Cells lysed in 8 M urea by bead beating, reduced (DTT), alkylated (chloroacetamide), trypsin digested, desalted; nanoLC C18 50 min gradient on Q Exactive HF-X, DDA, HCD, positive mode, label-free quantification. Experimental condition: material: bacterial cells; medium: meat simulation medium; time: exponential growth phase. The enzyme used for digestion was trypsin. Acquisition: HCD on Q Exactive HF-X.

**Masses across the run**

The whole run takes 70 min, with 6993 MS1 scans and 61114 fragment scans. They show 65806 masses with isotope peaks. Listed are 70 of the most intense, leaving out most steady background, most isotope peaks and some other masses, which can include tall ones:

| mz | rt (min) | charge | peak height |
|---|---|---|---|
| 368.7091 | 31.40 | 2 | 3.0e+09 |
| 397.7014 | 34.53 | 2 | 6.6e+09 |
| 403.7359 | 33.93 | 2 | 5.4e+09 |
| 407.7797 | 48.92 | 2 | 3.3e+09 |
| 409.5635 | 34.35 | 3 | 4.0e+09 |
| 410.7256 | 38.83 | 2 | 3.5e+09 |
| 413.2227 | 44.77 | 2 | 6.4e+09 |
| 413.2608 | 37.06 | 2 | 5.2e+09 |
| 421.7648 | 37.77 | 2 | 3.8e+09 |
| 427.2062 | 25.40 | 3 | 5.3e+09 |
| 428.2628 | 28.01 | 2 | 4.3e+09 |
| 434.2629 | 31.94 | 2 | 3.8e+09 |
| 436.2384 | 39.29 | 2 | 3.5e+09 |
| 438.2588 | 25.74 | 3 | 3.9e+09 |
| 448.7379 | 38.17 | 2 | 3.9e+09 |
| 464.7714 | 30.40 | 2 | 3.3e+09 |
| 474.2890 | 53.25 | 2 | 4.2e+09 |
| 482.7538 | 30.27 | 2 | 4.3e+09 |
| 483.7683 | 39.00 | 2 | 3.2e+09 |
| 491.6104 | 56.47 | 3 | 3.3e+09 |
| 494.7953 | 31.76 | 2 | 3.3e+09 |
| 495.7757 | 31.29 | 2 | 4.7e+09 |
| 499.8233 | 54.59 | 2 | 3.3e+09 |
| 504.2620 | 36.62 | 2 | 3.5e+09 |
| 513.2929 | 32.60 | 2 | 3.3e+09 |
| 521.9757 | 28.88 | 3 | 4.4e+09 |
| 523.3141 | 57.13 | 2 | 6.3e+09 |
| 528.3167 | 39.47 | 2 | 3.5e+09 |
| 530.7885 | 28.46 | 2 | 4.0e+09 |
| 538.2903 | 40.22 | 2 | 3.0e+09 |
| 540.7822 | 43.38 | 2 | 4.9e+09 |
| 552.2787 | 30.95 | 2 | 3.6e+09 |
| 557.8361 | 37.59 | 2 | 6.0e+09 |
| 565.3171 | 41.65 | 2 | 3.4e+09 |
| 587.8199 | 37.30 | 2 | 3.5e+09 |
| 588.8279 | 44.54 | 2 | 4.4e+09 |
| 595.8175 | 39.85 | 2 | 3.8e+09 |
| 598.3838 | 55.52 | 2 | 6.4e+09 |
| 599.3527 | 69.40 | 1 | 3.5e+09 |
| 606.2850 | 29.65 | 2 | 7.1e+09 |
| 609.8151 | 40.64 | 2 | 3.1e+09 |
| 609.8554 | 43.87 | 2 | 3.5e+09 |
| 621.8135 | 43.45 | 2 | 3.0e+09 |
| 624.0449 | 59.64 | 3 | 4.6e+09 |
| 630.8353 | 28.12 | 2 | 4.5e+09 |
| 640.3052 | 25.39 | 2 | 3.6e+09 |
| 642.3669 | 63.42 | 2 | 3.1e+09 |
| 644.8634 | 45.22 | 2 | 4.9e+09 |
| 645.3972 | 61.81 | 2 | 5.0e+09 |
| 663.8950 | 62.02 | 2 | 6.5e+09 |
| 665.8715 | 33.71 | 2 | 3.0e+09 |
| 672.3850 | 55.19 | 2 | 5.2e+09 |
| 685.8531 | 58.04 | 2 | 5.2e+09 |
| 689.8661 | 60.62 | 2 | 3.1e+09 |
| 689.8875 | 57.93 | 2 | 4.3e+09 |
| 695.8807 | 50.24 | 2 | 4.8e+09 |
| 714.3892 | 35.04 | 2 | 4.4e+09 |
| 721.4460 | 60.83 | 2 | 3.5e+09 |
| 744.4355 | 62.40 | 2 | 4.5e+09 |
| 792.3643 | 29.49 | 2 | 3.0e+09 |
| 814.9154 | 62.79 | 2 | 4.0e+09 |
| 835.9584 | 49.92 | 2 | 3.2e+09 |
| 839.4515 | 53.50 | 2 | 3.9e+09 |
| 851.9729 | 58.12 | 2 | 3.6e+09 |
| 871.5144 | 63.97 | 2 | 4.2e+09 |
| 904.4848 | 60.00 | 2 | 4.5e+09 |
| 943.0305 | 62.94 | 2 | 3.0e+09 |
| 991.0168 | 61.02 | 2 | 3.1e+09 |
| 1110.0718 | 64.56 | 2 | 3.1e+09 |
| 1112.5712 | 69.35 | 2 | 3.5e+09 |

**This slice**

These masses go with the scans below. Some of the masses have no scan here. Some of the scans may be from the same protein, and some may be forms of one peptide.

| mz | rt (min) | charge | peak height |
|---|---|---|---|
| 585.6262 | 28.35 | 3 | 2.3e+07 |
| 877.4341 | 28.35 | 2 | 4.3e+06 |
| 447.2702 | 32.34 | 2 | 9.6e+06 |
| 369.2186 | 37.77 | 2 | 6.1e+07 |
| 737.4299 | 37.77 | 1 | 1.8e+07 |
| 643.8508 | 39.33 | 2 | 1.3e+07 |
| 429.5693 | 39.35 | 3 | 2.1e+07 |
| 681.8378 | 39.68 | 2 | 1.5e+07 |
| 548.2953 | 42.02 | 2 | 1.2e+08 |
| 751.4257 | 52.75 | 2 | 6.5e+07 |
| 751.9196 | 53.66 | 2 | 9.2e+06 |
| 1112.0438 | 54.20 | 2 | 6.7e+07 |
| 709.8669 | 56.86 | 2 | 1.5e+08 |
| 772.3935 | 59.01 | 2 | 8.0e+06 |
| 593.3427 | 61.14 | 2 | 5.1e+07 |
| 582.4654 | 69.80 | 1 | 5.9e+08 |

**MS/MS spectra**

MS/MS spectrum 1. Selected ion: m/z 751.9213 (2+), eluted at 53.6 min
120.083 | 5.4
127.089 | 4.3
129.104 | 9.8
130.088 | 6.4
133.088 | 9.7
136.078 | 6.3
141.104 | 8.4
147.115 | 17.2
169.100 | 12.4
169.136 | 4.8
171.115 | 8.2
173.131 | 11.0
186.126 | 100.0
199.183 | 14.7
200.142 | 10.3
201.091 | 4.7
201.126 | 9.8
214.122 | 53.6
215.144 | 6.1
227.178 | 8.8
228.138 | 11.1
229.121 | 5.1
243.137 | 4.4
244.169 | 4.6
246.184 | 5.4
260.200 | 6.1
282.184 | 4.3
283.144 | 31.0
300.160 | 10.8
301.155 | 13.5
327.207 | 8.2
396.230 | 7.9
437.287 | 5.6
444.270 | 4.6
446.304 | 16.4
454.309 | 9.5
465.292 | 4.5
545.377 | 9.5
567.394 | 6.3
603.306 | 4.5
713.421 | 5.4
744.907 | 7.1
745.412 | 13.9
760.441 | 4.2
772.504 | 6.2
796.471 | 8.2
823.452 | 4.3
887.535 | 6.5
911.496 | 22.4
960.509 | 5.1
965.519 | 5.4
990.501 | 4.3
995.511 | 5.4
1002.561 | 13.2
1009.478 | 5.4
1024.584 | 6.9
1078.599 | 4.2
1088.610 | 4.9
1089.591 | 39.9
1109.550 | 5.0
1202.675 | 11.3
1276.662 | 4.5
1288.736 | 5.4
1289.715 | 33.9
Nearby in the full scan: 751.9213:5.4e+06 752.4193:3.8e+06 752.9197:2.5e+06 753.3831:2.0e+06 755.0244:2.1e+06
Peptide: NVSLSN[Deamidated]DNIVSLVK (confidence 0.98)
Source protein: Nitroreductase (CKN69_10415, A0A2R8A0D6)
Explained peaks:
120.083 | 5.4 "n/a"
127.089 | 4.3 "n/a"
129.104 | 9.8 "y1-H2O"
130.088 | 6.4 "y1-NH3"
133.088 | 9.7 "n/a"
136.078 | 6.3 "n/a"
141.104 | 8.4 "n/a"
147.115 | 17.2 "y1"
169.100 | 12.4 "n/a"
169.136 | 4.8 "n/a"
171.115 | 8.2 "n/a"
173.131 | 11.0 "int(SL-CO)"
186.126 | 100.0 "a2"
199.183 | 14.7 "n/a"
200.142 | 10.3 "int(NI-CO)"
201.091 | 4.7 "n/a"
201.126 | 9.8 "int(SL)"
214.122 | 53.6 "b2"
215.144 | 6.1 "n/a"
227.178 | 8.8 "n/a"
228.138 | 11.1 "int(NI)"
229.121 | 5.1 "n/a"
243.137 | 4.4 "n/a"
244.169 | 4.6 "n/a"
246.184 | 5.4 "y2"
260.200 | 6.1 "n/a"
282.184 | 4.3 "n/a"
283.144 | 31.0 "b3-H2O"
300.160 | 10.8 "n/a"
301.155 | 13.5 "b3"
327.207 | 8.2 "int(NIV)"
396.230 | 7.9 "b4-H2O"
437.287 | 5.6 "n/a"
444.270 | 4.6 "y8++"
446.304 | 16.4 "y4"
454.309 | 9.5 "n/a"
465.292 | 4.5 "n/a"
545.377 | 9.5 "y5"
567.394 | 6.3 "n/a"
603.306 | 4.5 "n/a"
713.421 | 5.4 "n/a"
744.907 | 7.1 "n/a"
745.412 | 13.9 "n/a"
760.441 | 4.2 "n/a"
772.504 | 6.2 "y7"
796.471 | 8.2 "n/a"
823.452 | 4.3 "n/a"
887.535 | 6.5 "y8"
911.496 | 22.4 "n/a"
960.509 | 5.1 "n/a"
965.519 | 5.4 "n/a"
990.501 | 4.3 "n/a"
995.511 | 5.4 "n/a"
1002.561 | 13.2 "y9"
1009.478 | 5.4 "n/a"
1024.584 | 6.9 "n/a"
1078.599 | 4.2 "n/a"
1088.610 | 4.9 "n/a"
1089.591 | 39.9 "y10"
1109.550 | 5.0 "n/a"
1202.675 | 11.3 "y11"
1276.662 | 4.5 "n/a"
1288.736 | 5.4 "n/a"
1289.715 | 33.9 "y12"

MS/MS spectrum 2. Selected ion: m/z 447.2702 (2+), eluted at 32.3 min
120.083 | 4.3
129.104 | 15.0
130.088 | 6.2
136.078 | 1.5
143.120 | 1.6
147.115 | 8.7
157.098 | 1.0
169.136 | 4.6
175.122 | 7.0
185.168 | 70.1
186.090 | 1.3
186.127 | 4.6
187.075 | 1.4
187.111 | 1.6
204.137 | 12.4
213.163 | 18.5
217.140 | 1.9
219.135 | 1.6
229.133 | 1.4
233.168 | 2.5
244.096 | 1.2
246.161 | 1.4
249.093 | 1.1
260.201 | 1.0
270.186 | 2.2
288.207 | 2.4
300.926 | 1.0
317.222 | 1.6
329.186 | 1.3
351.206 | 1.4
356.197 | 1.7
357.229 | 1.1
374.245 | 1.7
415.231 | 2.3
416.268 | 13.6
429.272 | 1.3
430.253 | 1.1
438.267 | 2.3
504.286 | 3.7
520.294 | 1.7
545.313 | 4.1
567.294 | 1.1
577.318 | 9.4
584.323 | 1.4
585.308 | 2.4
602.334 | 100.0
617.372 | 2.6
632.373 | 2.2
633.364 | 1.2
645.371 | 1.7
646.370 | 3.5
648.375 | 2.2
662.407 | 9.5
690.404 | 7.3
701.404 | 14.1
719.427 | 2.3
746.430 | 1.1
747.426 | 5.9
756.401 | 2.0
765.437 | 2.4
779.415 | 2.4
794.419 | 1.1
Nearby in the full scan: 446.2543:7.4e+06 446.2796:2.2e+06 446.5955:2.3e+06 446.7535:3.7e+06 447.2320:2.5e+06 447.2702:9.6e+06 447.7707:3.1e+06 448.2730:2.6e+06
Peptide: RSIYGLGK (confidence 0.95) / RSIYGIGK (confidence 0.05)
Mass alone cannot separate the I and L versions.
Source protein: Nitroreductase (CKN69_10415, A0A2R8A0D6)
Explained peaks (first sequence):
120.083 | 4.3 "n/a"
129.104 | 15.0 "y1-H2O"
130.088 | 6.2 "y1-NH3"
136.078 | 1.5 "Imm-Y"
143.120 | 1.6 "n/a"
147.115 | 8.7 "y1"
157.098 | 1.0 "n/a"
169.136 | 4.6 "n/a"
175.122 | 7.0 "n/a"
185.168 | 70.1 "n/a"
186.090 | 1.3 "n/a"
186.127 | 4.6 "y2-H2O"
187.075 | 1.4 "n/a"
187.111 | 1.6 "y2-NH3"
204.137 | 12.4 "y2"
213.163 | 18.5 "n/a"
217.140 | 1.9 "n/a"
219.135 | 1.6 "n/a"
229.133 | 1.4 "n/a"
233.168 | 2.5 "n/a"
244.096 | 1.2 "n/a"
246.161 | 1.4 "n/a"
249.093 | 1.1 "n/a"
260.201 | 1.0 "n/a"
270.186 | 2.2 "n/a"
288.207 | 2.4 "n/a"
300.926 | 1.0 "n/a"
317.222 | 1.6 "y3"
329.186 | 1.3 "n/a"
351.206 | 1.4 "n/a"
356.197 | 1.7 "n/a"
357.229 | 1.1 "b3"
374.245 | 1.7 "y4"
415.231 | 2.3 "n/a"
416.268 | 13.6 "n/a"
429.272 | 1.3 "n/a"
430.253 | 1.1 "n/a"
438.267 | 2.3 "precursor-H2O++"
504.286 | 3.7 "n/a"
520.294 | 1.7 "b4"
545.313 | 4.1 "n/a"
567.294 | 1.1 "n/a"
577.318 | 9.4 "b5"
584.323 | 1.4 "n/a"
585.308 | 2.4 "n/a"
602.334 | 100.0 "n/a"
617.372 | 2.6 "n/a"
632.373 | 2.2 "n/a"
633.364 | 1.2 "y6-NH3"
645.371 | 1.7 "n/a"
646.370 | 3.5 "n/a"
648.375 | 2.2 "n/a"
662.407 | 9.5 "a6"
690.404 | 7.3 "b6"
701.404 | 14.1 "n/a"
719.427 | 2.3 "a7"
746.430 | 1.1 "n/a"
747.426 | 5.9 "b7"
756.401 | 2.0 "n/a"
765.437 | 2.4 "n/a"
779.415 | 2.4 "n/a"
794.419 | 1.1 "n/a"

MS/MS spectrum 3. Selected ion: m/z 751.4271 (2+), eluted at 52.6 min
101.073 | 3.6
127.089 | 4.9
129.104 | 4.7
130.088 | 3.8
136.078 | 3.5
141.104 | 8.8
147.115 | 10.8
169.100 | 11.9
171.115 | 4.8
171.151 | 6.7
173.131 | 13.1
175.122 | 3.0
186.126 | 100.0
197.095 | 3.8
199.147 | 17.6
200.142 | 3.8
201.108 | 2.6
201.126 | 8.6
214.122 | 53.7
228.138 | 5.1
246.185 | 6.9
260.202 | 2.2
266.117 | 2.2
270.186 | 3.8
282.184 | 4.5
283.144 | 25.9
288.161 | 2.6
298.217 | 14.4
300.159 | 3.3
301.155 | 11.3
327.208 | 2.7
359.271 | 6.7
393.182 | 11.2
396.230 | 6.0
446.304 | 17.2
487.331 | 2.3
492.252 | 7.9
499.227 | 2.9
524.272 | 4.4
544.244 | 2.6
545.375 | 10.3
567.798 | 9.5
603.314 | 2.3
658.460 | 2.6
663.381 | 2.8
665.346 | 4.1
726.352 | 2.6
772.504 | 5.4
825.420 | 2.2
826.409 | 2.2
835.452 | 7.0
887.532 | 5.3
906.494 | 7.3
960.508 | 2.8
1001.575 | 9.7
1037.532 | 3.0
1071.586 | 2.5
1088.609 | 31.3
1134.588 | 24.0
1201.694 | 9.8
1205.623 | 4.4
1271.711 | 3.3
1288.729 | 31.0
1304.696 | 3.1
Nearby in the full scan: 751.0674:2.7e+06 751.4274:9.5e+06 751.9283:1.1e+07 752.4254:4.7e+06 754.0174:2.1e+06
Compared with scan 1, the neutral mass is about 0.99 Da lighter. Recurring here: that scan's b2, b3, y1, y2, y4, y5, y7 and y8. Shifted by that mass: that scan's y9 to 1001.575, y10 to 1088.609, y11 to 1201.694, y12 to 1288.729.
Peptide: NVSLSNDNIVSLVK (confidence 0.99)
Source protein: Nitroreductase (CKN69_10415, A0A2R8A0D6)
Explained peaks:
101.073 | 3.6 "n/a"
127.089 | 4.9 "n/a"
129.104 | 4.7 "y1-H2O"
130.088 | 3.8 "y1-NH3"
136.078 | 3.5 "n/a"
141.104 | 8.8 "n/a"
147.115 | 10.8 "y1"
169.100 | 11.9 "n/a"
171.115 | 4.8 "n/a"
171.151 | 6.7 "n/a"
173.131 | 13.1 "int(SL-CO)"
175.122 | 3.0 "n/a"
186.126 | 100.0 "a2"
197.095 | 3.8 "b2-NH3"
199.147 | 17.6 "n/a"
200.142 | 3.8 "int(NI-CO)"
201.108 | 2.6 "n/a"
201.126 | 8.6 "int(SL)"
214.122 | 53.7 "b2"
228.138 | 5.1 "int(NI)"
246.185 | 6.9 "y2"
260.202 | 2.2 "n/a"
266.117 | 2.2 "n/a"
270.186 | 3.8 "n/a"
282.184 | 4.5 "n/a"
283.144 | 25.9 "b3-H2O"
288.161 | 2.6 "int(SLS)"
298.217 | 14.4 "n/a"
300.159 | 3.3 "n/a"
301.155 | 11.3 "b3"
327.208 | 2.7 "int(NIV)"
359.271 | 6.7 "y3"
393.182 | 11.2 "n/a"
396.230 | 6.0 "b4-H2O"
446.304 | 17.2 "y4"
487.331 | 2.3 "n/a"
492.252 | 7.9 "n/a"
499.227 | 2.9 "n/a"
524.272 | 4.4 "n/a"
544.244 | 2.6 "n/a"
545.375 | 10.3 "y5"
567.798 | 9.5 "n/a"
603.314 | 2.3 "n/a"
658.460 | 2.6 "y6"
663.381 | 2.8 "n/a"
665.346 | 4.1 "n/a"
726.352 | 2.6 "n/a"
772.504 | 5.4 "y7"
825.420 | 2.2 "n/a"
826.409 | 2.2 "n/a"
835.452 | 7.0 "n/a"
887.532 | 5.3 "y8"
906.494 | 7.3 "n/a"
960.508 | 2.8 "n/a"
1001.575 | 9.7 "y9"
1037.532 | 3.0 "n/a"
1071.586 | 2.5 "y10-NH3"
1088.609 | 31.3 "y10"
1134.588 | 24.0 "n/a"
1201.694 | 9.8 "y11"
1205.623 | 4.4 "n/a"
1271.711 | 3.3 "y12-NH3"
1288.729 | 31.0 "y12"
1304.696 | 3.1 "n/a"

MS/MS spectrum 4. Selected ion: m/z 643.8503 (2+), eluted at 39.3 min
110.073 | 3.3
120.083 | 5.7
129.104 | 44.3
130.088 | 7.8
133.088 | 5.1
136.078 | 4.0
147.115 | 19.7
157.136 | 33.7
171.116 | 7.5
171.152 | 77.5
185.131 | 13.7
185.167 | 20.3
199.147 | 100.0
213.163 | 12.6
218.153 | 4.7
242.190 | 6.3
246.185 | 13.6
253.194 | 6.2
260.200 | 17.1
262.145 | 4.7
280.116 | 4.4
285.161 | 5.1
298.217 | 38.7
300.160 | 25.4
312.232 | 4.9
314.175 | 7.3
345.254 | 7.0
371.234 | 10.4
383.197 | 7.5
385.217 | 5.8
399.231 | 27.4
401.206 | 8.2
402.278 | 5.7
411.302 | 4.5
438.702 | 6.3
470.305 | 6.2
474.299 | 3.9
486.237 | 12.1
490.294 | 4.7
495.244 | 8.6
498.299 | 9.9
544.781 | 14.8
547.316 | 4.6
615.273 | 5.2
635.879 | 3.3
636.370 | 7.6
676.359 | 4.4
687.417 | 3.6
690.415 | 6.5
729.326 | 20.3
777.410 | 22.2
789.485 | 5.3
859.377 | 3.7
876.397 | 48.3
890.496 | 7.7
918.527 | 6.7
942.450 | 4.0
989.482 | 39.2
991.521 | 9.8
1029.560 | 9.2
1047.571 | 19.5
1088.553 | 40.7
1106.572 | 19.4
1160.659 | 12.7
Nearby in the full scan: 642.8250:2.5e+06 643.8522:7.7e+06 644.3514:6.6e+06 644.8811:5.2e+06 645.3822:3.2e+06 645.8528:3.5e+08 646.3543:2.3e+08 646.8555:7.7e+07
Peptide: VVVLFNESHDK (confidence 0.99)
Source protein: Nitroreductase (CKN69_10415, A0A2R8A0D6)
Explained peaks:
110.073 | 3.3 "Imm-H"
120.083 | 5.7 "Imm-F"
129.104 | 44.3 "y1-H2O"
130.088 | 7.8 "y1-NH3"
133.088 | 5.1 "n/a"
136.078 | 4.0 "n/a"
147.115 | 19.7 "y1"
157.136 | 33.7 "n/a"
171.116 | 7.5 "n/a"
171.152 | 77.5 "a2"
185.131 | 13.7 "n/a"
185.167 | 20.3 "int(VL-CO)"
199.147 | 100.0 "b2"
213.163 | 12.6 "int(VL)"
218.153 | 4.7 "n/a"
242.190 | 6.3 "n/a"
246.185 | 13.6 "n/a"
253.194 | 6.2 "n/a"
260.200 | 17.1 "n/a"
262.145 | 4.7 "y2"
280.116 | 4.4 "n/a"
285.161 | 5.1 "n/a"
298.217 | 38.7 "b3"
300.160 | 25.4 "n/a"
312.232 | 4.9 "int(VVL)"
314.175 | 7.3 "n/a"
345.254 | 7.0 "n/a"
371.234 | 10.4 "n/a"
383.197 | 7.5 "n/a"
385.217 | 5.8 "n/a"
399.231 | 27.4 "n/a"
401.206 | 8.2 "n/a"
402.278 | 5.7 "n/a"
411.302 | 4.5 "b4"
438.702 | 6.3 "y7++"
470.305 | 6.2 "n/a"
474.299 | 3.9 "n/a"
486.237 | 12.1 "y4"
490.294 | 4.7 "n/a"
495.244 | 8.6 "y8++"
498.299 | 9.9 "n/a"
544.781 | 14.8 "y9++"
547.316 | 4.6 "n/a"
615.273 | 5.2 "n/a"
635.879 | 3.3 "n/a"
636.370 | 7.6 "n/a"
676.359 | 4.4 "n/a"
687.417 | 3.6 "n/a"
690.415 | 6.5 "n/a"
729.326 | 20.3 "y6"
777.410 | 22.2 "n/a"
789.485 | 5.3 "n/a"
859.377 | 3.7 "y7-NH3"
876.397 | 48.3 "y7"
890.496 | 7.7 "n/a"
918.527 | 6.7 "n/a"
942.450 | 4.0 "n/a"
989.482 | 39.2 "y8"
991.521 | 9.8 "n/a"
1029.560 | 9.2 "n/a"
1047.571 | 19.5 "n/a"
1088.553 | 40.7 "y9"
1106.572 | 19.4 "n/a"
1160.659 | 12.7 "n/a"

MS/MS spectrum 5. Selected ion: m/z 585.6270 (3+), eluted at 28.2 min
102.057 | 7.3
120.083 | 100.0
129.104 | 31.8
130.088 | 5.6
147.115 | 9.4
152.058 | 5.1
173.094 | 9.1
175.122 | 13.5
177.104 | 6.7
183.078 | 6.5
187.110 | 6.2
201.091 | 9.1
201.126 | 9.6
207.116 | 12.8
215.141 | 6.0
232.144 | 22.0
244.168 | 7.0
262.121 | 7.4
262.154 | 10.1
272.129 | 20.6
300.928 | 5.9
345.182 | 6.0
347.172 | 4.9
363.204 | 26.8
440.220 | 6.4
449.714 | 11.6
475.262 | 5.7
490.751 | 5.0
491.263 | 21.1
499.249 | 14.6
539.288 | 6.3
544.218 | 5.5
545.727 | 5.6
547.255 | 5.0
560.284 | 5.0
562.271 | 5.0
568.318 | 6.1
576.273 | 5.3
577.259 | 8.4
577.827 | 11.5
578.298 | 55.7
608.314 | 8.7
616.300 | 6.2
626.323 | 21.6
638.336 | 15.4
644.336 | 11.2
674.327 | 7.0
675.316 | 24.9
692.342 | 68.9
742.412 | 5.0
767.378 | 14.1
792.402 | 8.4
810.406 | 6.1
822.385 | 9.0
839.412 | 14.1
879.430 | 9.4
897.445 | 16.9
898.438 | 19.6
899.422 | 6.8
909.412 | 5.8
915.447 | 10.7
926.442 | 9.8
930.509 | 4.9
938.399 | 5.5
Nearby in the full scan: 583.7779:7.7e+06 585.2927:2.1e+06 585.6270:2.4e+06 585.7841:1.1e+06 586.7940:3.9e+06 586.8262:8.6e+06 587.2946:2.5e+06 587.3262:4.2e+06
Peptide: EAVKESPSSFNSQTSR via the M+1 peak (confidence 0.99)
Source protein: Nitroreductase (CKN69_10415, A0A2R8A0D6)
Explained peaks:
102.057 | 7.3 "a1"
120.083 | 100.0 "Imm-F"
129.104 | 31.8 "n/a"
130.088 | 5.6 "n/a"
147.115 | 9.4 "n/a"
152.058 | 5.1 "n/a"
173.094 | 9.1 "a2"
175.122 | 13.5 "y1"
177.104 | 6.7 "n/a"
183.078 | 6.5 "b2-H2O"
187.110 | 6.2 "n/a"
201.091 | 9.1 "b2"
201.126 | 9.6 "n/a"
207.116 | 12.8 "n/a"
215.141 | 6.0 "n/a"
232.144 | 22.0 "n/a"
244.168 | 7.0 "n/a"
262.121 | 7.4 "int(FN)"
262.154 | 10.1 "y2"
272.129 | 20.6 "int(SPS)"
300.928 | 5.9 "n/a"
345.182 | 6.0 "int(KES)"
347.172 | 4.9 "n/a"
363.204 | 26.8 "y3"
440.220 | 6.4 "n/a"
449.714 | 11.6 "b9-NH3++"
475.262 | 5.7 "n/a"
490.751 | 5.0 "n/a"
491.263 | 21.1 "y4"
499.249 | 14.6 "n/a"
539.288 | 6.3 "b5-H2O"
544.218 | 5.5 "n/a"
545.727 | 5.6 "n/a"
547.255 | 5.0 "y10-NH3++"
560.284 | 5.0 "y5-H2O"
562.271 | 5.0 "n/a"
568.318 | 6.1 "n/a"
576.273 | 5.3 "n/a"
577.259 | 8.4 "n/a"
577.827 | 11.5 "n/a"
578.298 | 55.7 "y5"
608.314 | 8.7 "n/a"
616.300 | 6.2 "n/a"
626.323 | 21.6 "b6-H2O"
638.336 | 15.4 "n/a"
644.336 | 11.2 "b6"
674.327 | 7.0 "y6-H2O"
675.316 | 24.9 "y6-NH3"
692.342 | 68.9 "y6"
742.412 | 5.0 "n/a"
767.378 | 14.1 "n/a"
792.402 | 8.4 "n/a"
810.406 | 6.1 "b8-H2O"
822.385 | 9.0 "y7-NH3"
839.412 | 14.1 "y7"
879.430 | 9.4 "n/a"
897.445 | 16.9 "b9-H2O"
898.438 | 19.6 "n/a"
899.422 | 6.8 "n/a"
909.412 | 5.8 "y8-NH3"
915.447 | 10.7 "b9"
926.442 | 9.8 "y8"
930.509 | 4.9 "n/a"
938.399 | 5.5 "n/a"

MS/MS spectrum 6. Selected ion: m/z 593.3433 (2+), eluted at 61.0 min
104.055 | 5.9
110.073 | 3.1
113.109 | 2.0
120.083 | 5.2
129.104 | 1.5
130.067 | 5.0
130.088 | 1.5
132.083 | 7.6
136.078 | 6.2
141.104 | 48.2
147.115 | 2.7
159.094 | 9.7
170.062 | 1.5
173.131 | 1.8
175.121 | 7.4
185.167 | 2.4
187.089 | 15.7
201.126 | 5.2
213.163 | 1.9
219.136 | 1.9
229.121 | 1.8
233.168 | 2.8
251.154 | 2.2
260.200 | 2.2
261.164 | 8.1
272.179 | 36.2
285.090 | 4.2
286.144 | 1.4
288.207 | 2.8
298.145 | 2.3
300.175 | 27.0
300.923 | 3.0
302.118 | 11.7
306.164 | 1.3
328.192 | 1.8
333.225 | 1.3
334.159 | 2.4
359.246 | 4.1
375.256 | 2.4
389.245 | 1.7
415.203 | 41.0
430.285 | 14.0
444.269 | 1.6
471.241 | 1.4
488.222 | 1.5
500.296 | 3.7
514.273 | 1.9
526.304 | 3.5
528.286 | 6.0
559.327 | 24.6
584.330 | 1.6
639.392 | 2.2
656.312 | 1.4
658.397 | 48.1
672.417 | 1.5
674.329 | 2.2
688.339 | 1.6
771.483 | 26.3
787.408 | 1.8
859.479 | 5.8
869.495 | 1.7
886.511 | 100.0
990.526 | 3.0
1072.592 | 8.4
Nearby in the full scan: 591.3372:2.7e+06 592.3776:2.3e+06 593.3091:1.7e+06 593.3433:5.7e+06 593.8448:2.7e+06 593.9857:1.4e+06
Peptide: LWDIVEAALR (confidence 0.99)
Source protein: Nitroreductase (CKN69_10415, A0A2R8A0D6)
Explained peaks:
104.055 | 5.9 "n/a"
110.073 | 3.1 "n/a"
113.109 | 2.0 "n/a"
120.083 | 5.2 "n/a"
129.104 | 1.5 "n/a"
130.067 | 5.0 "n/a"
130.088 | 1.5 "n/a"
132.083 | 7.6 "n/a"
136.078 | 6.2 "n/a"
141.104 | 48.2 "n/a"
147.115 | 2.7 "n/a"
159.094 | 9.7 "Imm-W"
170.062 | 1.5 "n/a"
173.131 | 1.8 "n/a"
175.121 | 7.4 "y1"
185.167 | 2.4 "int(IV-CO)"
187.089 | 15.7 "n/a"
201.126 | 5.2 "int(DI-CO)"
213.163 | 1.9 "int(IV)"
219.136 | 1.9 "n/a"
229.121 | 1.8 "int(DI)"
233.168 | 2.8 "n/a"
251.154 | 2.2 "n/a"
260.200 | 2.2 "n/a"
261.164 | 8.1 "n/a"
272.179 | 36.2 "a2"
285.090 | 4.2 "n/a"
286.144 | 1.4 "n/a"
288.207 | 2.8 "y2"
298.145 | 2.3 "n/a"
300.175 | 27.0 "b2"
300.923 | 3.0 "n/a"
302.118 | 11.7 "int(WD)"
306.164 | 1.3 "n/a"
328.192 | 1.8 "int(DIV)"
333.225 | 1.3 "n/a"
334.159 | 2.4 "n/a"
359.246 | 4.1 "y3"
375.256 | 2.4 "n/a"
389.245 | 1.7 "n/a"
415.203 | 41.0 "b3"
430.285 | 14.0 "y4"
444.269 | 1.6 "n/a"
471.241 | 1.4 "n/a"
488.222 | 1.5 "n/a"
500.296 | 3.7 "a4"
514.273 | 1.9 "int(WDIV)"
526.304 | 3.5 "n/a"
528.286 | 6.0 "b4"
559.327 | 24.6 "y5"
584.330 | 1.6 "n/a"
639.392 | 2.2 "n/a"
656.312 | 1.4 "n/a"
658.397 | 48.1 "y6"
672.417 | 1.5 "n/a"
674.329 | 2.2 "n/a"
688.339 | 1.6 "n/a"
771.483 | 26.3 "y7"
787.408 | 1.8 "n/a"
859.479 | 5.8 "n/a"
869.495 | 1.7 "n/a"
886.511 | 100.0 "y8"
990.526 | 3.0 "n/a"
1072.592 | 8.4 "y9"

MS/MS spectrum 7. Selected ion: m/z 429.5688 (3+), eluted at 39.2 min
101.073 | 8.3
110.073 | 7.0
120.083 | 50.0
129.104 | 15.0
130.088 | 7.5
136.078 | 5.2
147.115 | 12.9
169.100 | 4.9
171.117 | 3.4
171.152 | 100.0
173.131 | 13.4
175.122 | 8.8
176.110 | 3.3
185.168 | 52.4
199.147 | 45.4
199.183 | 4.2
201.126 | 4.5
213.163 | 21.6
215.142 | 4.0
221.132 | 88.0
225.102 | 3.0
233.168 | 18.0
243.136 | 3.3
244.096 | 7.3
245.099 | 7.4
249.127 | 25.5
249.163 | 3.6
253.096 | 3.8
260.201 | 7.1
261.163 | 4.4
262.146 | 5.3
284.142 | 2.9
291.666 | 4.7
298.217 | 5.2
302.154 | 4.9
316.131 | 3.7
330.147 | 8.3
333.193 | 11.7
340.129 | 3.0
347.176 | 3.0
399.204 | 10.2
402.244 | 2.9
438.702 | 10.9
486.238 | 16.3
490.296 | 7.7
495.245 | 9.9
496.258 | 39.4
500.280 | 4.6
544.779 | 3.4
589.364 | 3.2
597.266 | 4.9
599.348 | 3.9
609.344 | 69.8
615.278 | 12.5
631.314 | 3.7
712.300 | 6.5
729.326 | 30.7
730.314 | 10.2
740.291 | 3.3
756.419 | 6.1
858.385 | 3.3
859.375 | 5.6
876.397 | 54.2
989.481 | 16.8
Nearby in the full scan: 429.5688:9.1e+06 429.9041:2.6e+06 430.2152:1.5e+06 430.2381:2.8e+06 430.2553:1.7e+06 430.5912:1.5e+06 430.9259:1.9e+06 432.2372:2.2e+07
Same neutral mass as scan 4, in a different charge state and at about the same time. Recurring here: that scan's y2, y4, y6, y7, y7++, y8, y8++ and y9++.
Peptide: VVVLFNESHDK (confidence 0.99)
Source protein: Nitroreductase (CKN69_10415, A0A2R8A0D6)
Explained peaks:
101.073 | 8.3 "n/a"
110.073 | 7.0 "Imm-H"
120.083 | 50.0 "Imm-F"
129.104 | 15.0 "y1-H2O"
130.088 | 7.5 "y1-NH3"
136.078 | 5.2 "n/a"
147.115 | 12.9 "y1"
169.100 | 4.9 "n/a"
171.117 | 3.4 "n/a"
171.152 | 100.0 "a2"
173.131 | 13.4 "n/a"
175.122 | 8.8 "n/a"
176.110 | 3.3 "n/a"
185.168 | 52.4 "int(VL-CO)"
199.147 | 45.4 "b2"
199.183 | 4.2 "n/a"
201.126 | 4.5 "n/a"
213.163 | 21.6 "int(VL)"
215.142 | 4.0 "n/a"
221.132 | 88.0 "n/a"
225.102 | 3.0 "int(SH)"
233.168 | 18.0 "int(LF-CO)"
243.136 | 3.3 "n/a"
244.096 | 7.3 "int(NE)"
245.099 | 7.4 "n/a"
249.127 | 25.5 "n/a"
249.163 | 3.6 "n/a"
253.096 | 3.8 "int(HD)"
260.201 | 7.1 "n/a"
261.163 | 4.4 "int(LF)"
262.146 | 5.3 "y2"
284.142 | 2.9 "n/a"
291.666 | 4.7 "n/a"
298.217 | 5.2 "b3"
302.154 | 4.9 "n/a"
316.131 | 3.7 "n/a"
330.147 | 8.3 "n/a"
333.193 | 11.7 "n/a"
340.129 | 3.0 "int(SHD)"
347.176 | 3.0 "n/a"
399.204 | 10.2 "y3"
402.244 | 2.9 "n/a"
438.702 | 10.9 "y7++"
486.238 | 16.3 "y4"
490.296 | 7.7 "n/a"
495.245 | 9.9 "y8++"
496.258 | 39.4 "n/a"
500.280 | 4.6 "n/a"
544.779 | 3.4 "y9++"
589.364 | 3.2 "n/a"
597.266 | 4.9 "y5-H2O"
599.348 | 3.9 "n/a"
609.344 | 69.8 "n/a"
615.278 | 12.5 "y5"
631.314 | 3.7 "n/a"
712.300 | 6.5 "y6-NH3"
729.326 | 30.7 "y6"
730.314 | 10.2 "n/a"
740.291 | 3.3 "n/a"
756.419 | 6.1 "n/a"
858.385 | 3.3 "y7-H2O"
859.375 | 5.6 "y7-NH3"
876.397 | 54.2 "y7"
989.481 | 16.8 "y8"

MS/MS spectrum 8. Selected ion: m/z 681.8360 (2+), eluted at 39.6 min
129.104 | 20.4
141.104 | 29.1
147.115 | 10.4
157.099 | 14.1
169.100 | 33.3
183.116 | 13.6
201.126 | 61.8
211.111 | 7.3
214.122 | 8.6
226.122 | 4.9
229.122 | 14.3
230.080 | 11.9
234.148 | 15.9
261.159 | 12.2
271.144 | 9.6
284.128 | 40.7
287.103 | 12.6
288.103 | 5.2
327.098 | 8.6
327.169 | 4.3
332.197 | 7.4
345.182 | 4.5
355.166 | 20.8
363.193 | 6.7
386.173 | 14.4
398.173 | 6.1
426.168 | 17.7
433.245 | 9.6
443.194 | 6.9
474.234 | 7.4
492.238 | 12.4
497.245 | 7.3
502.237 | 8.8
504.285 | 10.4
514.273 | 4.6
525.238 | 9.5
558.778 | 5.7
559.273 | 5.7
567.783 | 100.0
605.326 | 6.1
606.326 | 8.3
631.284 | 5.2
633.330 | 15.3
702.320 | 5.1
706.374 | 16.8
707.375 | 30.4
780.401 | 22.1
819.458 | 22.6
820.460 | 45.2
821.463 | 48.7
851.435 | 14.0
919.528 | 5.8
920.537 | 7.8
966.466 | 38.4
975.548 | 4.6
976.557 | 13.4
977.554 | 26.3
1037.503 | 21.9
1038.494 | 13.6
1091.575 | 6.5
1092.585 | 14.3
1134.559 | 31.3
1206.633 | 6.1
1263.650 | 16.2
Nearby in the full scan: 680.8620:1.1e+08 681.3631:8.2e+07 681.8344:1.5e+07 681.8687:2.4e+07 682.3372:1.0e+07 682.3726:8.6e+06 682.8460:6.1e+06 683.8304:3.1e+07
Peptide: EVPADAFEATANK (confidence 0.90)
Source protein: Nitroreductase (CKN69_10415, A0A2R8A0D6)
Explained peaks:
129.104 | 20.4 "y1-H2O"
141.104 | 29.1 "n/a"
147.115 | 10.4 "y1"
157.099 | 14.1 "n/a"
169.100 | 33.3 "n/a"
183.116 | 13.6 "n/a"
201.126 | 61.8 "a2"
211.111 | 7.3 "b2-H2O"
214.122 | 8.6 "n/a"
226.122 | 4.9 "n/a"
229.122 | 14.3 "b2"
230.080 | 11.9 "n/a"
234.148 | 15.9 "n/a"
261.159 | 12.2 "y2"
271.144 | 9.6 "n/a"
284.128 | 40.7 "int(PAD)"
287.103 | 12.6 "n/a"
288.103 | 5.2 "n/a"
327.098 | 8.6 "n/a"
327.169 | 4.3 "n/a"
332.197 | 7.4 "y3"
345.182 | 4.5 "n/a"
355.166 | 20.8 "int(PADA)"
363.193 | 6.7 "n/a"
386.173 | 14.4 "n/a"
398.173 | 6.1 "n/a"
426.168 | 17.7 "n/a"
433.245 | 9.6 "y4"
443.194 | 6.9 "n/a"
474.234 | 7.4 "n/a"
492.238 | 12.4 "n/a"
497.245 | 7.3 "n/a"
502.237 | 8.8 "int(PADAF)"
504.285 | 10.4 "y5"
514.273 | 4.6 "n/a"
525.238 | 9.5 "n/a"
558.778 | 5.7 "y11-H2O++"
559.273 | 5.7 "y11-NH3++"
567.783 | 100.0 "y11++"
605.326 | 6.1 "n/a"
606.326 | 8.3 "n/a"
631.284 | 5.2 "int(PADAFE)"
633.330 | 15.3 "y6"
702.320 | 5.1 "n/a"
706.374 | 16.8 "n/a"
707.375 | 30.4 "n/a"
780.401 | 22.1 "y7"
819.458 | 22.6 "n/a"
820.460 | 45.2 "n/a"
821.463 | 48.7 "n/a"
851.435 | 14.0 "y8"
919.528 | 5.8 "n/a"
920.537 | 7.8 "n/a"
966.466 | 38.4 "y9"
975.548 | 4.6 "n/a"
976.557 | 13.4 "n/a"
977.554 | 26.3 "n/a"
1037.503 | 21.9 "y10"
1038.494 | 13.6 "n/a"
1091.575 | 6.5 "n/a"
1092.585 | 14.3 "n/a"
1134.559 | 31.3 "y11"
1206.633 | 6.1 "n/a"
1263.650 | 16.2 "n/a"

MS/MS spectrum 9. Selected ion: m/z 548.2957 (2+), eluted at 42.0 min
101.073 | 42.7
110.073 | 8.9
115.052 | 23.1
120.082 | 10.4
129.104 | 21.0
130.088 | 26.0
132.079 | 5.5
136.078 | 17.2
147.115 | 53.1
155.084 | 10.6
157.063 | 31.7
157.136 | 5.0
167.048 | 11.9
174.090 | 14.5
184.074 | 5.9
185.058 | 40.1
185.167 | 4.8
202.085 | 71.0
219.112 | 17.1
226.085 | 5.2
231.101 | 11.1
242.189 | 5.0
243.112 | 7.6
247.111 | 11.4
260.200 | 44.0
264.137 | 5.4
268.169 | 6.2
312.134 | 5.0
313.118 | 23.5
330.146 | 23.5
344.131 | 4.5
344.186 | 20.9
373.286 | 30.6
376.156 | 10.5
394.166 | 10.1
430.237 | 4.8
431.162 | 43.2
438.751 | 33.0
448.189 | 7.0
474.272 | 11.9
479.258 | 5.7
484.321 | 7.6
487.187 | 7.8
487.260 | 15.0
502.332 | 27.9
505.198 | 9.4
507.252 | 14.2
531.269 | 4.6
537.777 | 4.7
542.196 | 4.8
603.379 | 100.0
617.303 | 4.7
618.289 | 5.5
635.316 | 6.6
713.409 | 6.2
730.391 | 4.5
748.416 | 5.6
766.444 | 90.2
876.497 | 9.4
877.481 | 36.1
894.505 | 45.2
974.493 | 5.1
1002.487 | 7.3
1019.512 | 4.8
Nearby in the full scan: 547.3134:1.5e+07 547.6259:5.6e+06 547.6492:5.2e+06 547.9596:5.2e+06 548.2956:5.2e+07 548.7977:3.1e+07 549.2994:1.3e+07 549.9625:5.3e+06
Peptide: SNQYTELLK (confidence 0.99)
Source protein: Nitroreductase (CKN69_10415, A0A2R8A0D6)
Explained peaks:
101.073 | 42.7 "Imm-Q"
110.073 | 8.9 "n/a"
115.052 | 23.1 "n/a"
120.082 | 10.4 "n/a"
129.104 | 21.0 "y1-H2O"
130.088 | 26.0 "y1-NH3"
132.079 | 5.5 "n/a"
136.078 | 17.2 "Imm-Y"
147.115 | 53.1 "y1"
155.084 | 10.6 "n/a"
157.063 | 31.7 "n/a"
157.136 | 5.0 "n/a"
167.048 | 11.9 "n/a"
174.090 | 14.5 "a2"
184.074 | 5.9 "b2-H2O"
185.058 | 40.1 "b2-NH3"
185.167 | 4.8 "n/a"
202.085 | 71.0 "b2"
219.112 | 17.1 "n/a"
226.085 | 5.2 "n/a"
231.101 | 11.1 "int(TE)"
242.189 | 5.0 "y2-H2O"
243.112 | 7.6 "int(NQ)"
247.111 | 11.4 "n/a"
260.200 | 44.0 "y2"
264.137 | 5.4 "n/a"
268.169 | 6.2 "n/a"
312.134 | 5.0 "b3-H2O"
313.118 | 23.5 "b3-NH3"
330.146 | 23.5 "b3"
344.131 | 4.5 "n/a"
344.186 | 20.9 "int(TEL)"
373.286 | 30.6 "y3"
376.156 | 10.5 "int(YTE-H2O)"
394.166 | 10.1 "int(YTE)"
430.237 | 4.8 "n/a"
431.162 | 43.2 "n/a"
438.751 | 33.0 "y7-H2O++"
448.189 | 7.0 "n/a"
474.272 | 11.9 "n/a"
479.258 | 5.7 "n/a"
484.321 | 7.6 "y4-H2O"
487.187 | 7.8 "n/a"
487.260 | 15.0 "n/a"
502.332 | 27.9 "y4"
505.198 | 9.4 "n/a"
507.252 | 14.2 "int(YTEL)"
531.269 | 4.6 "n/a"
537.777 | 4.7 "n/a"
542.196 | 4.8 "n/a"
603.379 | 100.0 "y5"
617.303 | 4.7 "n/a"
618.289 | 5.5 "n/a"
635.316 | 6.6 "n/a"
713.409 | 6.2 "n/a"
730.391 | 4.5 "n/a"
748.416 | 5.6 "n/a"
766.444 | 90.2 "y6"
876.497 | 9.4 "y7-H2O"
877.481 | 36.1 "y7-NH3"
894.505 | 45.2 "y7"
974.493 | 5.1 "n/a"
1002.487 | 7.3 "n/a"
1019.512 | 4.8 "n/a"

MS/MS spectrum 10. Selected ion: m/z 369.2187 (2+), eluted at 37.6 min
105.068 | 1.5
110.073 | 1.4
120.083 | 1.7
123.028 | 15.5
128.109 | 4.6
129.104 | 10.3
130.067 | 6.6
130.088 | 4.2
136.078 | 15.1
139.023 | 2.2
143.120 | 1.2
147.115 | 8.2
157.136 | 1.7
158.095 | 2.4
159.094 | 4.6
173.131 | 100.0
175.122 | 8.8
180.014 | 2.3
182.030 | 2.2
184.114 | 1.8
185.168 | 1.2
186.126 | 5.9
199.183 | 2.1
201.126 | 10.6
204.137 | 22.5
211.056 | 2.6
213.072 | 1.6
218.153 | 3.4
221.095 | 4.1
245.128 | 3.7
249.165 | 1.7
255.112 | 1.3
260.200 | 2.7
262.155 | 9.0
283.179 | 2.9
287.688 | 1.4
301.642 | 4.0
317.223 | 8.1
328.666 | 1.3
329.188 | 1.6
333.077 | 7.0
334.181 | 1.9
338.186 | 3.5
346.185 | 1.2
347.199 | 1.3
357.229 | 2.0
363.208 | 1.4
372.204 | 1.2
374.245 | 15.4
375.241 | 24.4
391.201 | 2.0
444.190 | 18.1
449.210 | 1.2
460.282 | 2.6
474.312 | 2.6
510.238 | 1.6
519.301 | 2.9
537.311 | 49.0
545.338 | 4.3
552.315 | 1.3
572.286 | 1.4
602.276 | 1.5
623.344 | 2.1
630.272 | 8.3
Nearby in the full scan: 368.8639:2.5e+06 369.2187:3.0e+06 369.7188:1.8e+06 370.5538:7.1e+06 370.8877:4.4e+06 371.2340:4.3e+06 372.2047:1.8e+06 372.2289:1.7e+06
Relative to scan 2, the neutral mass is about 156.10 Da lighter. Recurring here: scan 2's y1, y2, y3 and y4. Shifted by that mass: that scan's b3 to 201.126 (b2 here).
Peptide: SIYGLGK (confidence 0.95) / SIYGIGK (confidence 0.05)
Mass alone cannot separate the I and L versions.
Source protein: Nitroreductase (CKN69_10415, A0A2R8A0D6)
Explained peaks (first sequence):
105.068 | 1.5 "n/a"
110.073 | 1.4 "n/a"
120.083 | 1.7 "n/a"
123.028 | 15.5 "n/a"
128.109 | 4.6 "n/a"
129.104 | 10.3 "y1-H2O"
130.067 | 6.6 "n/a"
130.088 | 4.2 "y1-NH3"
136.078 | 15.1 "Imm-Y"
139.023 | 2.2 "n/a"
143.120 | 1.2 "n/a"
147.115 | 8.2 "y1"
157.136 | 1.7 "n/a"
158.095 | 2.4 "n/a"
159.094 | 4.6 "n/a"
173.131 | 100.0 "a2"
175.122 | 8.8 "n/a"
180.014 | 2.3 "n/a"
182.030 | 2.2 "n/a"
184.114 | 1.8 "n/a"
185.168 | 1.2 "n/a"
186.126 | 5.9 "y2-H2O"
199.183 | 2.1 "n/a"
201.126 | 10.6 "b2"
204.137 | 22.5 "y2"
211.056 | 2.6 "n/a"
213.072 | 1.6 "n/a"
218.153 | 3.4 "n/a"
221.095 | 4.1 "int(YG)"
245.128 | 3.7 "n/a"
249.165 | 1.7 "n/a"
255.112 | 1.3 "n/a"
260.200 | 2.7 "n/a"
262.155 | 9.0 "n/a"
283.179 | 2.9 "n/a"
287.688 | 1.4 "n/a"
301.642 | 4.0 "n/a"
317.223 | 8.1 "y3"
328.666 | 1.3 "n/a"
329.188 | 1.6 "n/a"
333.077 | 7.0 "n/a"
334.181 | 1.9 "int(IYG)"
338.186 | 3.5 "n/a"
346.185 | 1.2 "b3-H2O"
347.199 | 1.3 "n/a"
357.229 | 2.0 "n/a"
363.208 | 1.4 "n/a"
372.204 | 1.2 "n/a"
374.245 | 15.4 "y4"
375.241 | 24.4 "n/a"
391.201 | 2.0 "int(YGLG)"
444.190 | 18.1 "n/a"
449.210 | 1.2 "n/a"
460.282 | 2.6 "n/a"
474.312 | 2.6 "n/a"
510.238 | 1.6 "n/a"
519.301 | 2.9 "n/a"
537.311 | 49.0 "y5"
545.338 | 4.3 "n/a"
552.315 | 1.3 "n/a"
572.286 | 1.4 "n/a"
602.276 | 1.5 "n/a"
623.344 | 2.1 "n/a"
630.272 | 8.3 "n/a"

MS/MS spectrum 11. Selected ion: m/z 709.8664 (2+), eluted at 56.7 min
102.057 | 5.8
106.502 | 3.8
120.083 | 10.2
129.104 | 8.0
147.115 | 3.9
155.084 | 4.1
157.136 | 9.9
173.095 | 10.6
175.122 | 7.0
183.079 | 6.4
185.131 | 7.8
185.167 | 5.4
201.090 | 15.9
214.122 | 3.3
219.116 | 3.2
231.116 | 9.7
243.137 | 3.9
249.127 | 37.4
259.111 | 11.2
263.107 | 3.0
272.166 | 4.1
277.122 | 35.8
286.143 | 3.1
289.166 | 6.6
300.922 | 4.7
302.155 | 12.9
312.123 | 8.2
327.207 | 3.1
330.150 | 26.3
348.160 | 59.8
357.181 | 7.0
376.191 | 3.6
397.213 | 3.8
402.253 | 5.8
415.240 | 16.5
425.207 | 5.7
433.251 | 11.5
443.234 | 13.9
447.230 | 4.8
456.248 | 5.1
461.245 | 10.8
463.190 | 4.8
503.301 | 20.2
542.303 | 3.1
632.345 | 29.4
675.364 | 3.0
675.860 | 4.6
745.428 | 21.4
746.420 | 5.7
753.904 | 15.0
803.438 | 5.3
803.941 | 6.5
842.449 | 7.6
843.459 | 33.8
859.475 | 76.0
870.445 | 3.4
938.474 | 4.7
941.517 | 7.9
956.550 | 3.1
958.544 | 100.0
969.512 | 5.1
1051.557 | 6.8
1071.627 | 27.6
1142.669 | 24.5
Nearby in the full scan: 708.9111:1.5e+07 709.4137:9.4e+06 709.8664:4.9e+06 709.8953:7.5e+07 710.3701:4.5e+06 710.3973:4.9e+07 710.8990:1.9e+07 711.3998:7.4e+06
Peptide: AEFDLPASWNLR (confidence 0.99)
Source protein: Nitroreductase (CKN69_10415, A0A2R8A0D6)
Explained peaks:
102.057 | 5.8 "Imm-E"
106.502 | 3.8 "n/a"
120.083 | 10.2 "Imm-F"
129.104 | 8.0 "n/a"
147.115 | 3.9 "n/a"
155.084 | 4.1 "n/a"
157.136 | 9.9 "n/a"
173.095 | 10.6 "a2"
175.122 | 7.0 "y1"
183.079 | 6.4 "b2-H2O"
185.131 | 7.8 "n/a"
185.167 | 5.4 "n/a"
201.090 | 15.9 "b2"
214.122 | 3.3 "n/a"
219.116 | 3.2 "n/a"
231.116 | 9.7 "n/a"
243.137 | 3.9 "n/a"
249.127 | 37.4 "n/a"
259.111 | 11.2 "n/a"
263.107 | 3.0 "n/a"
272.166 | 4.1 "n/a"
277.122 | 35.8 "n/a"
286.143 | 3.1 "n/a"
289.166 | 6.6 "n/a"
300.922 | 4.7 "n/a"
302.155 | 12.9 "n/a"
312.123 | 8.2 "n/a"
327.207 | 3.1 "n/a"
330.150 | 26.3 "b3-H2O"
348.160 | 59.8 "b3"
357.181 | 7.0 "n/a"
376.191 | 3.6 "int(FDL)"
397.213 | 3.8 "int(DLPA)"
402.253 | 5.8 "y3"
415.240 | 16.5 "n/a"
425.207 | 5.7 "n/a"
433.251 | 11.5 "n/a"
443.234 | 13.9 "n/a"
447.230 | 4.8 "n/a"
456.248 | 5.1 "n/a"
461.245 | 10.8 "n/a"
463.190 | 4.8 "b4"
503.301 | 20.2 "n/a"
542.303 | 3.1 "n/a"
632.345 | 29.4 "n/a"
675.364 | 3.0 "y5"
675.860 | 4.6 "n/a"
745.428 | 21.4 "n/a"
746.420 | 5.7 "n/a"
753.904 | 15.0 "n/a"
803.438 | 5.3 "n/a"
803.941 | 6.5 "n/a"
842.449 | 7.6 "n/a"
843.459 | 33.8 "y7"
859.475 | 76.0 "n/a"
870.445 | 3.4 "n/a"
938.474 | 4.7 "n/a"
941.517 | 7.9 "n/a"
956.550 | 3.1 "y8"
958.544 | 100.0 "n/a"
969.512 | 5.1 "n/a"
1051.557 | 6.8 "n/a"
1071.627 | 27.6 "n/a"
1142.669 | 24.5 "n/a"
Likely interfering peptide: EFAIVNLETLNR, charge 2, m/z 709.90; its peaks: 277.122 b2 | 289.166 y2 | 461.245 b4 | 503.301 y4 | 632.345 y5 | 745.428 y6 | 859.475 y7 | 958.544 y8 | 1071.627 y9 | 1142.669 y10

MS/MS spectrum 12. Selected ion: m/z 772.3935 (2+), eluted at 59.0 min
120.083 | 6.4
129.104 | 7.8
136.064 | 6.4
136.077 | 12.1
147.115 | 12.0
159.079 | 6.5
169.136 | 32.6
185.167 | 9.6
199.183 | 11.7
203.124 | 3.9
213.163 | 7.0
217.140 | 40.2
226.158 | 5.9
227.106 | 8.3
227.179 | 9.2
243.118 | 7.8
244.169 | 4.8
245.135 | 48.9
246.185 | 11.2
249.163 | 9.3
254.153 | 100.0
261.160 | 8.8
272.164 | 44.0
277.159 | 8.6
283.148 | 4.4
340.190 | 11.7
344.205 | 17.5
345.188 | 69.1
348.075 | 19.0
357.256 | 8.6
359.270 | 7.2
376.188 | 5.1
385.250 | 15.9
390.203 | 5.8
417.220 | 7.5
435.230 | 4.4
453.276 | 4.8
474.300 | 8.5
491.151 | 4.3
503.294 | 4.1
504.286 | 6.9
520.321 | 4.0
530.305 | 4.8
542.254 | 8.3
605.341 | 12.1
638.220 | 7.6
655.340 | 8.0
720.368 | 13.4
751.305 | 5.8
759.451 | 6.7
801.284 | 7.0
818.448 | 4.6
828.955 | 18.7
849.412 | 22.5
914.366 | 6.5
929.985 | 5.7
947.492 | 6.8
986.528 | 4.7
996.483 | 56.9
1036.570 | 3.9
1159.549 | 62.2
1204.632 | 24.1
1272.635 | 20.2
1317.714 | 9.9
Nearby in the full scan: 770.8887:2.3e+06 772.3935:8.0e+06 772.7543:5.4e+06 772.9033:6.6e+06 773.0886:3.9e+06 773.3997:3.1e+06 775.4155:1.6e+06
Peptide: GTILYFEDMDIVK (confidence 0.90)
Source protein: Nitroreductase (CKN69_10415, A0A2R8A0D6)
Explained peaks:
120.083 | 6.4 "Imm-F"
129.104 | 7.8 "y1-H2O"
136.064 | 6.4 "n/a"
136.077 | 12.1 "Imm-Y"
147.115 | 12.0 "y1"
159.079 | 6.5 "b2"
169.136 | 32.6 "n/a"
185.167 | 9.6 "int(IV-CO)"
199.183 | 11.7 "int(IL-CO)"
203.124 | 3.9 "n/a"
213.163 | 7.0 "int(IV)"
217.140 | 40.2 "n/a"
226.158 | 5.9 "n/a"
227.106 | 8.3 "n/a"
227.179 | 9.2 "int(IL)"
243.118 | 7.8 "n/a"
244.169 | 4.8 "a3"
245.135 | 48.9 "n/a"
246.185 | 11.2 "y2"
249.163 | 9.3 "int(LY-CO)"
254.153 | 100.0 "b3-H2O"
261.160 | 8.8 "n/a"
272.164 | 44.0 "b3"
277.159 | 8.6 "int(LY)"
283.148 | 4.4 "n/a"
340.190 | 11.7 "n/a"
344.205 | 17.5 "n/a"
345.188 | 69.1 "n/a"
348.075 | 19.0 "n/a"
357.256 | 8.6 "a4"
359.270 | 7.2 "y3"
376.188 | 5.1 "n/a"
385.250 | 15.9 "b4"
390.203 | 5.8 "n/a"
417.220 | 7.5 "n/a"
435.230 | 4.4 "n/a"
453.276 | 4.8 "n/a"
474.300 | 8.5 "y4"
491.151 | 4.3 "int(EDMD)"
503.294 | 4.1 "n/a"
504.286 | 6.9 "n/a"
520.321 | 4.0 "n/a"
530.305 | 4.8 "b5-H2O"
542.254 | 8.3 "n/a"
605.341 | 12.1 "y5"
638.220 | 7.6 "n/a"
655.340 | 8.0 "n/a"
720.368 | 13.4 "y6"
751.305 | 5.8 "n/a"
759.451 | 6.7 "n/a"
801.284 | 7.0 "n/a"
818.448 | 4.6 "n/a"
828.955 | 18.7 "n/a"
849.412 | 22.5 "y7"
914.366 | 6.5 "n/a"
929.985 | 5.7 "n/a"
947.492 | 6.8 "n/a"
986.528 | 4.7 "n/a"
996.483 | 56.9 "y8"
1036.570 | 3.9 "n/a"
1159.549 | 62.2 "y9"
1204.632 | 24.1 "n/a"
1272.635 | 20.2 "y10"
1317.714 | 9.9 "n/a"

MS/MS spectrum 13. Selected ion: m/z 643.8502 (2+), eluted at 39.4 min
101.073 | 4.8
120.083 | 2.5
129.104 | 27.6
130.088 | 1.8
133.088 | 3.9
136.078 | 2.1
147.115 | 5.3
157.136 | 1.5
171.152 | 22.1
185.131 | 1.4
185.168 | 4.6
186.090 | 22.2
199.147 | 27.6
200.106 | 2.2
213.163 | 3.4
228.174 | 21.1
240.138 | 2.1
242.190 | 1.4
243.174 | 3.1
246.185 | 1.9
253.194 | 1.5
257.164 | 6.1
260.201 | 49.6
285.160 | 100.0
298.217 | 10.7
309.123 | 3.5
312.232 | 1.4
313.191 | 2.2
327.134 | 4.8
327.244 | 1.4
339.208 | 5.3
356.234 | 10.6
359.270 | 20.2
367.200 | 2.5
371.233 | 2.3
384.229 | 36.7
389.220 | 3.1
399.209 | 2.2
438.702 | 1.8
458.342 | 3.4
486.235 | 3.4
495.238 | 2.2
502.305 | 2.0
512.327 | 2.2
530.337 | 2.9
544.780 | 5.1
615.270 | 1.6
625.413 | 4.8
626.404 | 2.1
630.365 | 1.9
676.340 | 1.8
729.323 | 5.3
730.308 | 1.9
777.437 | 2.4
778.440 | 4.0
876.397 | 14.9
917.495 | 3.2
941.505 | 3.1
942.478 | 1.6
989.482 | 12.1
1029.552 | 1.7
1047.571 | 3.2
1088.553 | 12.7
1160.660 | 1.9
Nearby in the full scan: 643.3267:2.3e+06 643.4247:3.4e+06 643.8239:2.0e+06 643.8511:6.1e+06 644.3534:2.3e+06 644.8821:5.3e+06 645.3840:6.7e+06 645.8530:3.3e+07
The same precursor as scan 4 and at about the same time. The peaks in common include scan 4's y1, y4, y6, y7, y7++, y8, y9 and y9++.
Peptide: VVVLFNESHDK (confidence 0.99)
Source protein: Nitroreductase (CKN69_10415, A0A2R8A0D6)
Explained peaks:
101.073 | 4.8 "n/a"
120.083 | 2.5 "Imm-F"
129.104 | 27.6 "y1-H2O"
130.088 | 1.8 "y1-NH3"
133.088 | 3.9 "n/a"
136.078 | 2.1 "n/a"
147.115 | 5.3 "y1"
157.136 | 1.5 "n/a"
171.152 | 22.1 "a2"
185.131 | 1.4 "n/a"
185.168 | 4.6 "n/a"
186.090 | 22.2 "n/a"
199.147 | 27.6 "b2"
200.106 | 2.2 "n/a"
213.163 | 3.4 "n/a"
228.174 | 21.1 "n/a"
240.138 | 2.1 "n/a"
242.190 | 1.4 "n/a"
243.174 | 3.1 "n/a"
246.185 | 1.9 "n/a"
253.194 | 1.5 "n/a"
257.164 | 6.1 "n/a"
260.201 | 49.6 "n/a"
285.160 | 100.0 "n/a"
298.217 | 10.7 "b3"
309.123 | 3.5 "n/a"
312.232 | 1.4 "int(VVL)"
313.191 | 2.2 "n/a"
327.134 | 4.8 "n/a"
327.244 | 1.4 "n/a"
339.208 | 5.3 "n/a"
356.234 | 10.6 "n/a"
359.270 | 20.2 "n/a"
367.200 | 2.5 "n/a"
371.233 | 2.3 "n/a"
384.229 | 36.7 "n/a"
389.220 | 3.1 "n/a"
399.209 | 2.2 "y3"
438.702 | 1.8 "y7++"
458.342 | 3.4 "n/a"
486.235 | 3.4 "y4"
495.238 | 2.2 "n/a"
502.305 | 2.0 "n/a"
512.327 | 2.2 "n/a"
530.337 | 2.9 "n/a"
544.780 | 5.1 "y9++"
615.270 | 1.6 "n/a"
625.413 | 4.8 "n/a"
626.404 | 2.1 "n/a"
630.365 | 1.9 "n/a"
676.340 | 1.8 "n/a"
729.323 | 5.3 "y6"
730.308 | 1.9 "n/a"
777.437 | 2.4 "n/a"
778.440 | 4.0 "n/a"
876.397 | 14.9 "y7"
917.495 | 3.2 "n/a"
941.505 | 3.1 "n/a"
942.478 | 1.6 "n/a"
989.482 | 12.1 "y8"
1029.552 | 1.7 "n/a"
1047.571 | 3.2 "n/a"
1088.553 | 12.7 "y9"
1160.660 | 1.9 "n/a"
Likely interfering peptide: ESQYFQLNQK, charge 2, m/z 642.83; its peaks: 389.220 y3 | 502.305 y4 | 630.365 y5 | 777.437 y6

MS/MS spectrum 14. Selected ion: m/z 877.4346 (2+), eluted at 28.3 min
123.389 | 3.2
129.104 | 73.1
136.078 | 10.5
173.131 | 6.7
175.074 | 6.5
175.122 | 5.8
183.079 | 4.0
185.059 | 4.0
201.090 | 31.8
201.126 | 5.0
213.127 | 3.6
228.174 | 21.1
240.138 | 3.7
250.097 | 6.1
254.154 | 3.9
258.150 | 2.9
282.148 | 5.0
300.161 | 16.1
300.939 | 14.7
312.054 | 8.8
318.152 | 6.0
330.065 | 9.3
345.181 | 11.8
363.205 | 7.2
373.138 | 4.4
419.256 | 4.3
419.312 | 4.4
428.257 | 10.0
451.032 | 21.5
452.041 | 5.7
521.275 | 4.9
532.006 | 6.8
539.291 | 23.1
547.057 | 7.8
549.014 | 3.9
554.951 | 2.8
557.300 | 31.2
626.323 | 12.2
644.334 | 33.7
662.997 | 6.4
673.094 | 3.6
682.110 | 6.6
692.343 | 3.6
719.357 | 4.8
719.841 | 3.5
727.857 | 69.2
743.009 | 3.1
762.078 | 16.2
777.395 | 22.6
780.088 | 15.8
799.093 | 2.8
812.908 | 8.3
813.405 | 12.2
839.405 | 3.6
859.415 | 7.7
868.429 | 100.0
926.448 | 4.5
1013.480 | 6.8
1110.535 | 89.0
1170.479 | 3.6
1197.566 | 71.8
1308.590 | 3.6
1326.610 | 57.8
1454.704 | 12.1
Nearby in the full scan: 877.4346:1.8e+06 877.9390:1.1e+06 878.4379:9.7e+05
Peptide: EAVKESPSSFNSQTSR (confidence 0.99)
Source protein: Nitroreductase (CKN69_10415, A0A2R8A0D6)
Explained peaks:
123.389 | 3.2 "n/a"
129.104 | 73.1 "n/a"
136.078 | 10.5 "n/a"
173.131 | 6.7 "n/a"
175.074 | 6.5 "int(SS)"
175.122 | 5.8 "y1"
183.079 | 4.0 "b2-H2O"
185.059 | 4.0 "n/a"
201.090 | 31.8 "b2"
201.126 | 5.0 "n/a"
213.127 | 3.6 "n/a"
228.174 | 21.1 "int(VK)"
240.138 | 3.7 "int(KE-H2O)"
250.097 | 6.1 "n/a"
254.154 | 3.9 "n/a"
258.150 | 2.9 "int(KE)"
282.148 | 5.0 "b3-H2O"
300.161 | 16.1 "b3"
300.939 | 14.7 "n/a"
312.054 | 8.8 "n/a"
318.152 | 6.0 "n/a"
330.065 | 9.3 "n/a"
345.181 | 11.8 "int(KES)"
363.205 | 7.2 "y3"
373.138 | 4.4 "n/a"
419.256 | 4.3 "n/a"
419.312 | 4.4 "n/a"
428.257 | 10.0 "b4"
451.032 | 21.5 "n/a"
452.041 | 5.7 "n/a"
521.275 | 4.9 "n/a"
532.006 | 6.8 "n/a"
539.291 | 23.1 "b5-H2O"
547.057 | 7.8 "n/a"
549.014 | 3.9 "n/a"
554.951 | 2.8 "n/a"
557.300 | 31.2 "b5"
626.323 | 12.2 "b6-H2O"
644.334 | 33.7 "b6"
662.997 | 6.4 "n/a"
673.094 | 3.6 "n/a"
682.110 | 6.6 "n/a"
692.343 | 3.6 "y6"
719.357 | 4.8 "n/a"
719.841 | 3.5 "n/a"
727.857 | 69.2 "y13++"
743.009 | 3.1 "n/a"
762.078 | 16.2 "n/a"
777.395 | 22.6 "y14++"
780.088 | 15.8 "n/a"
799.093 | 2.8 "n/a"
812.908 | 8.3 "y15++"
813.405 | 12.2 "y15++ iso1"
839.405 | 3.6 "y7"
859.415 | 7.7 "n/a"
868.429 | 100.0 "precursor-H2O++"
926.448 | 4.5 "y8"
1013.480 | 6.8 "y9"
1110.535 | 89.0 "y10"
1170.479 | 3.6 "n/a"
1197.566 | 71.8 "y11"
1308.590 | 3.6 "y12-H2O"
1326.610 | 57.8 "y12"
1454.704 | 12.1 "y13"

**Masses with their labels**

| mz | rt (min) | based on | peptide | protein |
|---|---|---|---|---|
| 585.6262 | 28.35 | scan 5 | EAVKESPSSFNSQTSR via the M+1 peak | Nitroreductase (A0A2R8A0D6) |
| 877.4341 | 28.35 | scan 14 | EAVKESPSSFNSQTSR | Nitroreductase (A0A2R8A0D6) |
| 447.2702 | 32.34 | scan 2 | RSIYGLGK | Nitroreductase (A0A2R8A0D6) |
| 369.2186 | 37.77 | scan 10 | SIYGLGK | Nitroreductase (A0A2R8A0D6) |
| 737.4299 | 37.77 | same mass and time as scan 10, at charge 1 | SIYGLGK | Nitroreductase (A0A2R8A0D6) |
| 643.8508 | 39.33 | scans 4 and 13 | VVVLFNESHDK | Nitroreductase (A0A2R8A0D6) |
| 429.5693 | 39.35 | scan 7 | VVVLFNESHDK | Nitroreductase (A0A2R8A0D6) |
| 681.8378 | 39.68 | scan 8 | EVPADAFEATANK | Nitroreductase (A0A2R8A0D6) |
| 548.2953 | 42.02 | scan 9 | SNQYTELLK | Nitroreductase (A0A2R8A0D6) |
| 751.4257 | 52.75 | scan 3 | NVSLSNDNIVSLVK | Nitroreductase (A0A2R8A0D6) |
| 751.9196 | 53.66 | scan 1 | NVSLSN[Deamidated]DNIVSLVK | Nitroreductase (A0A2R8A0D6) |
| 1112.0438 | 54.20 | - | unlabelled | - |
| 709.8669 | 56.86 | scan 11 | AEFDLPASWNLR | Nitroreductase (A0A2R8A0D6) |
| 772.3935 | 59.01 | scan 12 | GTILYFEDMDIVK | Nitroreductase (A0A2R8A0D6) |
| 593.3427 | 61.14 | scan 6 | LWDIVEAALR | Nitroreductase (A0A2R8A0D6) |
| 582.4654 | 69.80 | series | likely an ethoxylated polymer, in a series with steps of C2H4O | - |

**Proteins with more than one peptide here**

- Scans 1, 2, 3, 4, 5, 6, 7, 8, 9, 10, 11, 12, 13 and 14: 10 peptides of Nitroreductase (CKN69_10415, A0A2R8A0D6). These scans cover residues 2-10, 13-71, 73-85, 94-106 and 160-171 of its 199 residues.